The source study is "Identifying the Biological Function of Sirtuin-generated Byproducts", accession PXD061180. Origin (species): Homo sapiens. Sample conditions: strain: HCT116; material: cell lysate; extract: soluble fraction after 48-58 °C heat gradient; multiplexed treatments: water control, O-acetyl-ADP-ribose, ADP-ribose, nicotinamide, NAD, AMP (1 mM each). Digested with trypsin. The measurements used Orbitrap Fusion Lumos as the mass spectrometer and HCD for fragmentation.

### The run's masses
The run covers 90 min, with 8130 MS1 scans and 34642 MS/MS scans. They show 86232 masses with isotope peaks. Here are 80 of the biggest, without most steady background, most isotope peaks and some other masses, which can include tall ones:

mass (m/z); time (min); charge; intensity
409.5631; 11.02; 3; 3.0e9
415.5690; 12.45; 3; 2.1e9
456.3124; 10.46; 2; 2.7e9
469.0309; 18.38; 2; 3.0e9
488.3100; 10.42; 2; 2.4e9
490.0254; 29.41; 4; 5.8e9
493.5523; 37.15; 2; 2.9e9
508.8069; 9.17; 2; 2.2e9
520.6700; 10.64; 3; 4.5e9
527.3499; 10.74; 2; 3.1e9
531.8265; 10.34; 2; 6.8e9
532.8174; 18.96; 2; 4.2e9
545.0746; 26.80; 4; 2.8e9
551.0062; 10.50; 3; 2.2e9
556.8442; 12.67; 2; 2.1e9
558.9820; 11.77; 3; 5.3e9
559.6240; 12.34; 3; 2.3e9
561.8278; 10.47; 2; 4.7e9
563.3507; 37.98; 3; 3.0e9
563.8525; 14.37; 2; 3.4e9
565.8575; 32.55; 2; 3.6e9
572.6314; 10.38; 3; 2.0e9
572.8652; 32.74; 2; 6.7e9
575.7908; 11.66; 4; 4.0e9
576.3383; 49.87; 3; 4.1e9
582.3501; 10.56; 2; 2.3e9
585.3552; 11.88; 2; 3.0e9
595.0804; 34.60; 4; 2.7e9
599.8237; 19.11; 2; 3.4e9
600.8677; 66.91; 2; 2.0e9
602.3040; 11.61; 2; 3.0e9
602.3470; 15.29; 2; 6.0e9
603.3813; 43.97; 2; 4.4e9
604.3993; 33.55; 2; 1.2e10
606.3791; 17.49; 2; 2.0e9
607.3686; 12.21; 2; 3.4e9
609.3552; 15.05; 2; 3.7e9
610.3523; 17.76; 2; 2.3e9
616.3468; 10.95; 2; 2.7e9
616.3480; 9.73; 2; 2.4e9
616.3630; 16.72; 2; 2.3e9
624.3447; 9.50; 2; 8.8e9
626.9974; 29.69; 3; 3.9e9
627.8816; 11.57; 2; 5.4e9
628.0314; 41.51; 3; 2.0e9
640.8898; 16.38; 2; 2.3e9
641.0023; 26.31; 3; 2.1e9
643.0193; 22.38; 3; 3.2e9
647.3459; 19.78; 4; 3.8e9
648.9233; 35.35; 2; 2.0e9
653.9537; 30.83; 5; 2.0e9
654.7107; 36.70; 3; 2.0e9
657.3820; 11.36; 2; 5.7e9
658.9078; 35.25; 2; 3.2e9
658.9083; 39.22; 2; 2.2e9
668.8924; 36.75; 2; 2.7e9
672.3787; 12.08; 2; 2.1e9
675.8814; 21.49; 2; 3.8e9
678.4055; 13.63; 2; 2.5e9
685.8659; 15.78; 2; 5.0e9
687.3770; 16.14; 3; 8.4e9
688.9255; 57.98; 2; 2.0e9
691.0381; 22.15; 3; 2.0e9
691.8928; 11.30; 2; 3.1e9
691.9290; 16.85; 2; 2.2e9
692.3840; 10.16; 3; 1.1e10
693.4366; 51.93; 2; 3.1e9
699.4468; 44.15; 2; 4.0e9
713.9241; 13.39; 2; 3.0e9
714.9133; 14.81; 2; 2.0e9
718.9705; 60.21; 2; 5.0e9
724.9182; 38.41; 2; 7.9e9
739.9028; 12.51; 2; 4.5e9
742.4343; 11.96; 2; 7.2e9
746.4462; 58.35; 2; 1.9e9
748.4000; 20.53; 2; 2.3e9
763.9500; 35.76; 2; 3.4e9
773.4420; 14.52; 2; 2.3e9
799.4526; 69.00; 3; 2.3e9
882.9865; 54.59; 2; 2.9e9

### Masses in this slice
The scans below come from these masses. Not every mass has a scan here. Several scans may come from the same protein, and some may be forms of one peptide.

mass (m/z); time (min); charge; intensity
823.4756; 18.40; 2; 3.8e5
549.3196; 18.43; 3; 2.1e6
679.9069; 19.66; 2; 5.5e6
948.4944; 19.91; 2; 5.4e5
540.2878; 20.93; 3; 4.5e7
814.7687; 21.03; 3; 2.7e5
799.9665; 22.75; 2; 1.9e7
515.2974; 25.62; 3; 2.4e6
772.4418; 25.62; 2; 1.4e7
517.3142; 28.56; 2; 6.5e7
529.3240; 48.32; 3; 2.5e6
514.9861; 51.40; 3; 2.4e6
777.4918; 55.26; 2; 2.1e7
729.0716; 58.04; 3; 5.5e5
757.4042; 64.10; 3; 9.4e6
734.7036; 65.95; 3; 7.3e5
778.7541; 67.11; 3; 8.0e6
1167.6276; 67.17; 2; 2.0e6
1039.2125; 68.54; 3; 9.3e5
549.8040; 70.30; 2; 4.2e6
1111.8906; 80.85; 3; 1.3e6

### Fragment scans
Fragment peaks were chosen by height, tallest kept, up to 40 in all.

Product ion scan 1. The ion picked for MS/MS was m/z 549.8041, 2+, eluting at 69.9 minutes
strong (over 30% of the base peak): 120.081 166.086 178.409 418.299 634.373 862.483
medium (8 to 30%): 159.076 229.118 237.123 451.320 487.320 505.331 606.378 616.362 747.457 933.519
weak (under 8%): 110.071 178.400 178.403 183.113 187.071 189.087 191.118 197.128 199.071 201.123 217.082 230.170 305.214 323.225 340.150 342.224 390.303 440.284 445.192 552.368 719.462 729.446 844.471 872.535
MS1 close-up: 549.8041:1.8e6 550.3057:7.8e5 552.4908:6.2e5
Leading candidate: [+304.2071]-ISELDAF
Posterior probability: 0.99
Alternatives: nothing close
Annotation: 120.081 -> Imm-F | 159.076 -> internal-DA-CO | 166.086 -> y1 | 187.071 -> internal-DA | 189.087 -> internal-SE-CO | 199.071 -> internal-SE-H2O | 201.123 -> internal-LD-CO | 217.082 -> internal-SE | 229.118 -> internal-LD | 237.123 -> y2 | 305.214 -> tag ion | 390.303 -> a1 | 418.299 -> b1 | 445.192 -> internal-SELD | 487.320 -> b2-H2O | 505.331 -> b2 | 606.378 -> a3 | 616.362 -> b3-H2O | 634.373 -> b3 | 719.462 -> a4 | 729.446 -> b4-H2O | 747.457 -> b4 | 844.471 -> b5-H2O | 862.483 -> b5 | 933.519 -> b6

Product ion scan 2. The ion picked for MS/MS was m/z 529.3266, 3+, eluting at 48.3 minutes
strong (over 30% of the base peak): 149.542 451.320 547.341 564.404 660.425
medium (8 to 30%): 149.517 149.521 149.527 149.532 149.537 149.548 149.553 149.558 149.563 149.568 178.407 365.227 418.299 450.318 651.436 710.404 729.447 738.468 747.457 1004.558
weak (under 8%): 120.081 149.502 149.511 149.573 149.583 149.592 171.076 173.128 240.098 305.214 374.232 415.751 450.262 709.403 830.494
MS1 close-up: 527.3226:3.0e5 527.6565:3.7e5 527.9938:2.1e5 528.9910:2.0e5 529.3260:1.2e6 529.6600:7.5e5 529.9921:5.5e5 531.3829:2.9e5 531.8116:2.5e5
Leading candidate: [+304.2071]-LEISTSSLK[+304.2071]
Posterior probability: 0.99
Alternatives: nothing close
Annotation: 305.214 -> tag ion | 418.299 -> b1 | 451.320 -> y1 | 547.341 -> b2 | 564.404 -> y2 | 651.436 -> y3 | 660.425 -> b3 | 729.447 -> b4-H2O | 738.468 -> y4 | 747.457 -> b4 | 830.494 -> b5-H2O | 1004.558 -> b7-H2O

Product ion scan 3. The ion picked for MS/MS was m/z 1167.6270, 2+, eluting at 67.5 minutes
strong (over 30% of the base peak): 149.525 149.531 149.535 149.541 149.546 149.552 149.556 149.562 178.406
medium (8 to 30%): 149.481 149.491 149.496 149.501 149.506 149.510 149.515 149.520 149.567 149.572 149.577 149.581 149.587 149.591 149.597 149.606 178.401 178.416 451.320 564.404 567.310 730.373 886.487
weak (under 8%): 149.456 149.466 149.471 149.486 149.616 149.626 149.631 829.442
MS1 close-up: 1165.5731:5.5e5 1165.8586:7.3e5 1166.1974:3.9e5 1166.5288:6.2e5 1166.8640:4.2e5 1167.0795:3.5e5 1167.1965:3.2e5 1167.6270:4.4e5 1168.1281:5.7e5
Leading candidate: [+304.2071]-FDYVAQQEQELDIK[+304.2071]
Posterior probability: 0.90
Alternatives: nothing close
Annotation: 451.320 -> y1 | 564.404 -> y2 | 567.310 -> b2 | 730.373 -> b3 | 829.442 -> b4

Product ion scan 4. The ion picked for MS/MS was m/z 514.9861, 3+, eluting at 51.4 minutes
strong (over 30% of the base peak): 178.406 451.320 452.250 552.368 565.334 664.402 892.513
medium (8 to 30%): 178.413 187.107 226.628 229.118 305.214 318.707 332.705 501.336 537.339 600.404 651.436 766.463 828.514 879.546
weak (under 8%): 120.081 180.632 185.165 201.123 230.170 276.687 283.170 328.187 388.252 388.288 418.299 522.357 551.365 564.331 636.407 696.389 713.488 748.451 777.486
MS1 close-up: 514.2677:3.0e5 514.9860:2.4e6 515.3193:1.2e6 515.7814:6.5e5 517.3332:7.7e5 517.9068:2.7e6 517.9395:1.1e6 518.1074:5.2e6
Leading candidate: [+304.2071]-M[+15.9949]LVIDVTK[+304.2071]
Posterior probability: 0.99
Alternatives: nothing close
Annotation: 201.123 -> internal-VT | 229.118 -> internal-ID | 276.687 -> y2²⁺ | 305.214 -> tag ion | 328.187 -> internal-VID | 451.320 -> y1 | 452.250 -> b1 | 501.336 -> b2-CH4SO | 537.339 -> a2 | 552.368 -> y2 | 565.334 -> b2 | 600.404 -> b3-CH4SO | 636.407 -> a3 | 651.436 -> y3 | 664.402 -> b3 | 713.488 -> b4-CH4SO | 748.451 -> y4-H2O | 766.463 -> y4 | 777.486 -> b4 | 828.514 -> b5-CH4SO | 879.546 -> y5 | 892.513 -> b5

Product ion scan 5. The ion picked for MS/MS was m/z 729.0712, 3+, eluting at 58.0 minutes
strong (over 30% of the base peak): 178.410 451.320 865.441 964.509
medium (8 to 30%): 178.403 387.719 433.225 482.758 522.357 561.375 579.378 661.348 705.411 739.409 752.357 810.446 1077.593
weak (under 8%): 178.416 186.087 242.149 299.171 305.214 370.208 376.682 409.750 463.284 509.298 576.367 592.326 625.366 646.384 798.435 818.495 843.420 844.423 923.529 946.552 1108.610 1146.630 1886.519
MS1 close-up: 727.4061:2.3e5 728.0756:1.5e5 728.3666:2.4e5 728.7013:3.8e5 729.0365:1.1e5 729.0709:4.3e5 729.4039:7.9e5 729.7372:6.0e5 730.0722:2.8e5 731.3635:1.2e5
Leading candidate: [+304.2071]-SAEC[+57.0215]LVIGQIAC[+57.0215]QK[+304.2071]
Posterior probability: 0.99
Alternatives: nothing close
Annotation: 186.087 -> internal-GQ | 242.149 -> internal-QI | 299.171 -> internal-IGQ | 305.214 -> tag ion | 370.208 -> y3²⁺ | 451.320 -> y1 | 463.284 -> b2 | 579.378 -> y2 | 592.326 -> b3 | 739.409 -> y3 | 752.357 -> b4 | 810.446 -> y4 | 865.441 -> b5 | 923.529 -> y5 | 964.509 -> b6 | 1077.593 -> b7 | 1108.610 -> y7

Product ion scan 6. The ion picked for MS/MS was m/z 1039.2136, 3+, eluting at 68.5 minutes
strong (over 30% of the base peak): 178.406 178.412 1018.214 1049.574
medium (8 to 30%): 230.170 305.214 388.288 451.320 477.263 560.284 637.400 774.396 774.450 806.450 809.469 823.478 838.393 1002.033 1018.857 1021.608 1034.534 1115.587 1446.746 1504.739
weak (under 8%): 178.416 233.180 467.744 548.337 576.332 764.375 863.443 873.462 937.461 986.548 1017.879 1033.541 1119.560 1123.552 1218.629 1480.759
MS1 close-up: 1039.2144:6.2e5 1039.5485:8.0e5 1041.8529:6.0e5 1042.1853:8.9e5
Leading candidate: [+304.2071]-GDVM[+15.9949]DVIEK[+304.2071]PENDPEWWK[+304.2071]
Posterior probability: 0.99
Alternatives: nothing close
Annotation: 305.214 -> tag ion | 451.320 -> y1 | 477.263 -> b2 | 548.337 -> a3 | 576.332 -> b3 | 637.400 -> y2 | 774.396 -> b5-CH4SO | 806.450 -> b9²⁺ | 823.478 -> y3 | 838.393 -> b5 | 873.462 -> b6-CH4SO | 937.461 -> b6 | 986.548 -> b7-CH4SO | 1017.879 -> precursor-CH4SO³⁺ | 1033.541 -> y11²⁺ | 1049.574 -> y5 | 1115.587 -> b8-CH4SO | 1504.739 -> y9

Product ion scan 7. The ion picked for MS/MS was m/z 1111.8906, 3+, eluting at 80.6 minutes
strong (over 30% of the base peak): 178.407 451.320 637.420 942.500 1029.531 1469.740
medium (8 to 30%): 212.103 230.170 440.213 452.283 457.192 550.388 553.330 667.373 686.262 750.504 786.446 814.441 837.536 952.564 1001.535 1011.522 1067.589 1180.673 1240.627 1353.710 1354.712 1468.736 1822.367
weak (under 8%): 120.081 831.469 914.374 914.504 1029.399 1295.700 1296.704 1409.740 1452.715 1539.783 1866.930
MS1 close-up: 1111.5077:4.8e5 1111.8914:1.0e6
Leading candidate: [+304.2071]-FTNFQSPNIDPTEENDLDDSLSVK[+304.2071]
Posterior probability: 0.99
Alternatives: nothing close
Annotation: 120.081 -> Imm-F | 212.103 -> internal-PN | 440.213 -> internal-PNID | 451.320 -> y1 | 452.283 -> b1 | 457.192 -> internal-PTEE | 550.388 -> y2 | 553.330 -> b2 | 637.420 -> y3 | 667.373 -> b3 | 686.262 -> internal-PTEEND | 750.504 -> y4 | 786.446 -> a4 | 814.441 -> b4 | 837.536 -> y5 | 914.504 -> a5 | 942.500 -> b5 | 952.564 -> y6 | 1001.535 -> a6 | 1011.522 -> b6-H2O | 1029.531 -> b6 | 1067.589 -> y7 | 1180.673 -> y8 | 1240.627 -> b8 | 1295.700 -> y9 | 1296.704 -> y9 iso1 | 1353.710 -> b9 | 1354.712 -> b9 iso1 | 1409.740 -> y10 | 1468.736 -> b10 | 1469.740 -> b10 iso1

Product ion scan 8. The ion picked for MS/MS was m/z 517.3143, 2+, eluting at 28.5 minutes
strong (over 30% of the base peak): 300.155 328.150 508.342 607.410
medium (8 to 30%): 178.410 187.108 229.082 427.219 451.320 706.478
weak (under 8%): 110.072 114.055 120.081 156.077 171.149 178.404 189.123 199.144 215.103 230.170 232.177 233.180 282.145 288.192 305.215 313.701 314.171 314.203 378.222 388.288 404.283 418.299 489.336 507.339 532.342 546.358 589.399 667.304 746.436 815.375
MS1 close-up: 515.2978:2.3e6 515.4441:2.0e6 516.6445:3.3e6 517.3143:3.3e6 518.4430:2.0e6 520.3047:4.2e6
Leading candidate: [+42.0106]-ADVVVGK[+304.2071]
Posterior probability: 0.99
Alternatives: nothing close
Annotation: 114.055 -> b1 | 171.149 -> internal-VV-CO | 187.108 -> internal-DV-CO | 199.144 -> internal-VV | 215.103 -> internal-DV | 229.082 -> b2 | 300.155 -> a3 | 305.215 -> tag ion | 314.171 -> internal-DVV | 328.150 -> b3 | 427.219 -> b4 | 451.320 -> y1 | 508.342 -> y2 | 589.399 -> y3-H2O | 607.410 -> y3 | 706.478 -> y4

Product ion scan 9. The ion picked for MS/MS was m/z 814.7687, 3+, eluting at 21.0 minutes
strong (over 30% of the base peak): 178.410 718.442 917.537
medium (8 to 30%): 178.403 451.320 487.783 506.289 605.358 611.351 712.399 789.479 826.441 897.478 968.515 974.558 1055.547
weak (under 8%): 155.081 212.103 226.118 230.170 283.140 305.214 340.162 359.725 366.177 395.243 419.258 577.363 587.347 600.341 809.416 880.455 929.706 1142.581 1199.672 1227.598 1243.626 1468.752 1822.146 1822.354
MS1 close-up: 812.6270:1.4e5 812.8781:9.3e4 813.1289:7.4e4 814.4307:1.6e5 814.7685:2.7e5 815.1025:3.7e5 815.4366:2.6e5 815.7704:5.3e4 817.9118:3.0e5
Leading candidate: [+304.2071]-NSVLAQGPGATSSAANTC[+57.0215]K[+304.2071]
Posterior probability: 0.99
Alternatives: nothing close
Annotation: 155.081 -> internal-GP | 212.103 -> internal-GPG | 226.118 -> internal-PGA | 283.140 -> internal-QGP | 305.214 -> tag ion | 340.162 -> internal-QGPG | 419.258 -> b1 | 451.320 -> y1 | 506.289 -> b2 | 577.363 -> a3 | 587.347 -> b3-H2O | 605.358 -> b3 | 611.351 -> y2 | 712.399 -> y3 | 718.442 -> b4 | 789.479 -> b5 | 809.416 -> y4-NH3 | 826.441 -> y4 | 880.455 -> y5-NH3 | 897.478 -> y5 | 917.537 -> b6 | 968.515 -> y6 | 974.558 -> b7 | 1055.547 -> y7 | 1142.581 -> y8 | 1199.672 -> b10 | 1243.626 -> y9 | 1468.752 -> y12

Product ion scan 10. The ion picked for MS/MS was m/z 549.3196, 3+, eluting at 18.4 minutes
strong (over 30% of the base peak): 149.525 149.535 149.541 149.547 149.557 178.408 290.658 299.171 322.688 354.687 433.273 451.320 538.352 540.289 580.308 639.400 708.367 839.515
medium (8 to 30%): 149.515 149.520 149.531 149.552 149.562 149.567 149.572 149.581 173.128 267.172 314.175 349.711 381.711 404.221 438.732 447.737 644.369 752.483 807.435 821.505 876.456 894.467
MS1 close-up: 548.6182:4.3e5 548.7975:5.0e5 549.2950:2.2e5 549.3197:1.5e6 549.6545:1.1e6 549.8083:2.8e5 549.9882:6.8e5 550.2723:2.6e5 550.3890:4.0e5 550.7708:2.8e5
Leading candidate: [+304.2071]-QM[+15.9949]QVSLTSK[+304.2071]
Posterior probability: 0.99
Alternatives: nothing close
Annotation: 433.273 -> b1 | 451.320 -> y1 | 538.352 -> y2 | 580.308 -> b2 | 639.400 -> y3 | 644.369 -> b3-CH4SO | 708.367 -> b3 | 752.483 -> y4 | 807.435 -> b4 | 821.505 -> y5-H2O | 839.515 -> y5 | 876.456 -> b5-H2O | 894.467 -> b5

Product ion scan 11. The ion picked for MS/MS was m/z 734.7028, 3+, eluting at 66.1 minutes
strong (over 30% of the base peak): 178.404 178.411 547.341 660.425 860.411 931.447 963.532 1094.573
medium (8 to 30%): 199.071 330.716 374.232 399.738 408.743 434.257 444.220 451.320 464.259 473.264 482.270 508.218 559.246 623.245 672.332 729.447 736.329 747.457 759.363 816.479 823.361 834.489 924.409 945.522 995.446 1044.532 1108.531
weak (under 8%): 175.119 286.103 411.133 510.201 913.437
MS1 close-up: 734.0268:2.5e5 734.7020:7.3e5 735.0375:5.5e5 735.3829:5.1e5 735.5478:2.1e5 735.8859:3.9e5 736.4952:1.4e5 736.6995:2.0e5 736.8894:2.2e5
Leading candidate: [+304.2071]-EIISSEMLATSIDGM[+15.9949]ER
Posterior probability: 0.99
Alternatives: nothing close
Annotation: 175.119 -> y1 | 434.257 -> b1 | 444.220 -> y4-CH4SO | 508.218 -> y4 | 547.341 -> b2 | 559.246 -> y5-CH4SO | 623.245 -> y5 | 660.425 -> b3 | 672.332 -> y6-CH4SO | 729.447 -> b4-H2O | 736.329 -> y6 | 747.457 -> b4 | 759.363 -> y7-CH4SO | 816.479 -> b5-H2O | 823.361 -> y7 | 834.489 -> b5 | 860.411 -> y8-CH4SO | 924.409 -> y8 | 931.447 -> y9-CH4SO | 945.522 -> b6-H2O | 963.532 -> b6 | 995.446 -> y9 | 1044.532 -> y10-CH4SO | 1094.573 -> b7 | 1108.531 -> y10

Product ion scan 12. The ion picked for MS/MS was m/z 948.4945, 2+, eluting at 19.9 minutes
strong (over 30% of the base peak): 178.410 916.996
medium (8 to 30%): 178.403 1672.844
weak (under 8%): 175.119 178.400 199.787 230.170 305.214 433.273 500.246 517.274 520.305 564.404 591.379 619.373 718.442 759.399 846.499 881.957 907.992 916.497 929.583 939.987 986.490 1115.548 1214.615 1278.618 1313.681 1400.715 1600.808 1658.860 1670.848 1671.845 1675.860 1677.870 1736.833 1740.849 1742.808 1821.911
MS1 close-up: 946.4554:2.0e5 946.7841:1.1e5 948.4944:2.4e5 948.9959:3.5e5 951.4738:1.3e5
Leading candidate: [+304.2071]-QSVVQSGM[+15.9949]LEAGVDR
Posterior probability: 0.90
Alternatives: nothing close
Annotation: 175.119 -> y1 | 305.214 -> tag ion | 433.273 -> b1 | 500.246 -> y5-NH3 | 517.274 -> y5 | 520.305 -> b2 | 591.379 -> a3 | 619.373 -> b3 | 718.442 -> b4 | 759.399 -> y7 | 846.499 -> b5 | 916.497 -> b6-NH3 | 939.987 -> precursor-NH3²⁺ | 986.490 -> y10-CH4SO

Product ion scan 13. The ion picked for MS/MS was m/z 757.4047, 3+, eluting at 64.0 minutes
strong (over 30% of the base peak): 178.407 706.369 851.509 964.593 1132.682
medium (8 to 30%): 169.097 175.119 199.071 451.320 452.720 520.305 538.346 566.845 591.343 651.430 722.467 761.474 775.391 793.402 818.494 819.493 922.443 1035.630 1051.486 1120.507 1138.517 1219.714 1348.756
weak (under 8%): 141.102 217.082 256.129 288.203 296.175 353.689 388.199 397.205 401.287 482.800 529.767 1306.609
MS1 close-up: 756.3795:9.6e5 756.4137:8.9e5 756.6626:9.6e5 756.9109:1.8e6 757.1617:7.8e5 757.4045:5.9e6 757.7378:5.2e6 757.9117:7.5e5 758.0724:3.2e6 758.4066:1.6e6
Leading candidate: [+304.2071]-GSAADSEESPAIEAIHLLR
Posterior probability: 0.99
Alternatives: nothing close
Annotation: 141.102 -> internal-PA-CO | 169.097 -> internal-PA | 175.119 -> y1 | 199.071 -> internal-SE-H2O | 217.082 -> internal-SE | 256.129 -> internal-SPA | 288.203 -> y2 | 401.287 -> y3 | 482.800 -> y8²⁺ | 520.305 -> b3 | 538.346 -> y4 | 566.845 -> y10²⁺ | 591.343 -> b4 | 651.430 -> y5 | 706.369 -> b5 | 722.467 -> y6 | 775.391 -> b6-H2O | 793.402 -> b6 | 851.509 -> y7 | 922.443 -> b7 | 964.593 -> y8 | 1035.630 -> y9 | 1051.486 -> b8 | 1120.507 -> b9-H2O | 1132.682 -> y10 | 1138.517 -> b9 | 1219.714 -> y11 | 1306.609 -> b11 | 1348.756 -> y12

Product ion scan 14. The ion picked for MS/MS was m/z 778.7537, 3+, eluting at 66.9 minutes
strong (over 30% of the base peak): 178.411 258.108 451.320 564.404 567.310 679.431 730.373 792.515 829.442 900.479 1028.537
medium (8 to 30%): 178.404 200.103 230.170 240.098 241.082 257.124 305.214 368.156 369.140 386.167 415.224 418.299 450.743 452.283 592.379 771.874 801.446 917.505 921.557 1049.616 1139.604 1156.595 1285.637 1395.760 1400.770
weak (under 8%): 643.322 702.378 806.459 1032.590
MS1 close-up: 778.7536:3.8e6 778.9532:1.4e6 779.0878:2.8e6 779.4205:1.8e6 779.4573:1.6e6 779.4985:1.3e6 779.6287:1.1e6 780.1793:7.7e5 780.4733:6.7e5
The same neutral mass as scan 3, at another charge. Shared peaks include that scan's b2, b3, b4, y1 and y2.
Leading candidate: [+304.2071]-FDYVAQQEQELDIK[+304.2071]
Posterior probability: 0.99
Alternatives: nothing close
Annotation: 200.103 -> internal-AQ | 240.098 -> internal-QE-H2O | 257.124 -> internal-QQ | 258.108 -> internal-QE | 305.214 -> tag ion | 368.156 -> internal-QQE-H2O | 386.167 -> internal-QQE | 451.320 -> y1 | 452.283 -> b1 | 564.404 -> y2 | 567.310 -> b2 | 679.431 -> y3 | 702.378 -> a3 | 730.373 -> b3 | 792.515 -> y4 | 801.446 -> a4 | 829.442 -> b4 | 900.479 -> b5 | 921.557 -> y5 | 1028.537 -> b6 | 1032.590 -> y6-NH3 | 1049.616 -> y6 | 1156.595 -> b7 | 1285.637 -> b8

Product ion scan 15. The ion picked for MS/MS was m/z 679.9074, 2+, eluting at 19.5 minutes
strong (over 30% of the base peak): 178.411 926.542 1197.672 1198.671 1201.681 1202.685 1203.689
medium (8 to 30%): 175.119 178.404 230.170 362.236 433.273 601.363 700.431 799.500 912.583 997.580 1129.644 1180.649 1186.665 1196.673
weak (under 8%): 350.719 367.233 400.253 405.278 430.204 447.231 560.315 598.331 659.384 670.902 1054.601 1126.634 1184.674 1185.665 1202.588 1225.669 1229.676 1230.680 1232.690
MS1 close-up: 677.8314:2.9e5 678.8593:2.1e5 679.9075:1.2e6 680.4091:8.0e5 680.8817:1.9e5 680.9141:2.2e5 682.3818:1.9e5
Leading candidate: [+304.2071]-GAPAVVISQGR
Posterior probability: 0.99
Alternatives: nothing close
Annotation: 175.119 -> y1 | 362.236 -> b1 | 367.233 -> internal-PAVV | 405.278 -> a2 | 430.204 -> y4-NH3 | 433.273 -> b2 | 447.231 -> y4 | 560.315 -> y5 | 601.363 -> b4 | 659.384 -> y6 | 670.902 -> precursor-H2O²⁺ | 700.431 -> b5 | 799.500 -> b6 | 912.583 -> b7 | 926.542 -> y9 | 997.580 -> y10

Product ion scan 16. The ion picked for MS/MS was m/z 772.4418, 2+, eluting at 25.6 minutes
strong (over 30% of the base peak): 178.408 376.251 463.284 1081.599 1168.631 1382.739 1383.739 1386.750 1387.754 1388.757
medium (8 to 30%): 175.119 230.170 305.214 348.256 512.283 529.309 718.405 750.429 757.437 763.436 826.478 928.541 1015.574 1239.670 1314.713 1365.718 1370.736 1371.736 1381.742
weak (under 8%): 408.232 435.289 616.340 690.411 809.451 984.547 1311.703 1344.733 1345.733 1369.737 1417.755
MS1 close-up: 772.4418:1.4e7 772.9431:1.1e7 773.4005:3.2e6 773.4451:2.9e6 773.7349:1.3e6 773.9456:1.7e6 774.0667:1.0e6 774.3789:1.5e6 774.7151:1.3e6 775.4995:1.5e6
Leading candidate: [+304.2071]-ASPGTPLSPGSLR
Posterior probability: 0.99
Alternatives: nothing close
Annotation: 175.119 -> y1 | 305.214 -> tag ion | 348.256 -> a1 | 376.251 -> b1 | 435.289 -> a2 | 463.284 -> b2 | 512.283 -> y5-NH3 | 529.309 -> y5 | 616.340 -> y6 | 690.411 -> a5 | 718.405 -> b5 | 763.436 -> precursor-H2O²⁺ | 809.451 -> y8-NH3 | 826.478 -> y8 | 928.541 -> b7 | 984.547 -> y10 | 1015.574 -> b8 | 1081.599 -> y11 | 1168.631 -> y12

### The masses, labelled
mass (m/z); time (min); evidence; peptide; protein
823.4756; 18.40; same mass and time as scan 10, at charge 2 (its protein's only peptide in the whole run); [+304.2071]-QM[+15.9949]QVSLTSK[+304.2071]; F2RL1 (rests on one peptide)
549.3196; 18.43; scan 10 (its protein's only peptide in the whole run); [+304.2071]-QM[+15.9949]QVSLTSK[+304.2071]; F2RL1 (rests on one peptide)
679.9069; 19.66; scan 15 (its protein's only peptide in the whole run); [+304.2071]-GAPAVVISQGR; DPYSL4 (rests on one peptide)
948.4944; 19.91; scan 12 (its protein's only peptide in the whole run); [+304.2071]-QSVVQSGM[+15.9949]LEAGVDR; BOD1 (rests on one peptide)
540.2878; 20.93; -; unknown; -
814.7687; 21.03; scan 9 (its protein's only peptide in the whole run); [+304.2071]-NSVLAQGPGATSSAANTC[+57.0215]K[+304.2071]; TUT7 (rests on one peptide)
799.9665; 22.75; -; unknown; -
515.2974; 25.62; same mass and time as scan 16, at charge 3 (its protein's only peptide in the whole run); [+304.2071]-ASPGTPLSPGSLR; SLCO4A1 (rests on one peptide)
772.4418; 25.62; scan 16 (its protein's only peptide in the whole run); [+304.2071]-ASPGTPLSPGSLR; SLCO4A1 (rests on one peptide)
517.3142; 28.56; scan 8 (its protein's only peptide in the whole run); [+42.0106]-ADVVVGK[+304.2071]; CHRAC1 (rests on one peptide)
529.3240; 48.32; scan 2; [+304.2071]-LEISTSSLK[+304.2071]; AFTPH
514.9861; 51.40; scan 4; [+304.2071]-M[+15.9949]LVIDVTK[+304.2071]; EEFSEC
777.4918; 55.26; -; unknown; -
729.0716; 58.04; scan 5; [+304.2071]-SAEC[+57.0215]LVIGQIAC[+57.0215]QK[+304.2071]; EEFSEC
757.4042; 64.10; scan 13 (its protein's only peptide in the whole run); [+304.2071]-GSAADSEESPAIEAIHLLR; ALAD (rests on one peptide)
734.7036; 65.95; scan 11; [+304.2071]-EIISSEMLATSIDGM[+15.9949]ER; AFTPH
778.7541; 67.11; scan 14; [+304.2071]-FDYVAQQEQELDIK[+304.2071]; NCK1
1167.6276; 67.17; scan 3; [+304.2071]-FDYVAQQEQELDIK[+304.2071]; NCK1
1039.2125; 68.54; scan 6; [+304.2071]-GDVM[+15.9949]DVIEK[+304.2071]PENDPEWWK[+304.2071]; NCK1
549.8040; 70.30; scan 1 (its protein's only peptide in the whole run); [+304.2071]-ISELDAF; PSME1 (rests on one peptide)
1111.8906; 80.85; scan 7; [+304.2071]-FTNFQSPNIDPTEENDLDDSLSVK[+304.2071]; AFTPH

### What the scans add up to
- Scans 2, 7 and 11: 3 peptides of Aftiphilin (AFTPH, Q6ULP2). These scans cover residues 114-130, 390-413 and 860-868 of its 936 residues.
- Scans 3, 6 and 14: 2 peptides of SH2/SH3 adapter protein NCK1 (NCK1, P16333). These scans cover residues 11-24 and 214-231 of its 377 residues.
- Scans 4 and 5: 2 peptides of Selenocysteine-specific elongation factor (EEFSEC, P57772). These scans cover residues 114-121 and 127-140 of its 596 residues.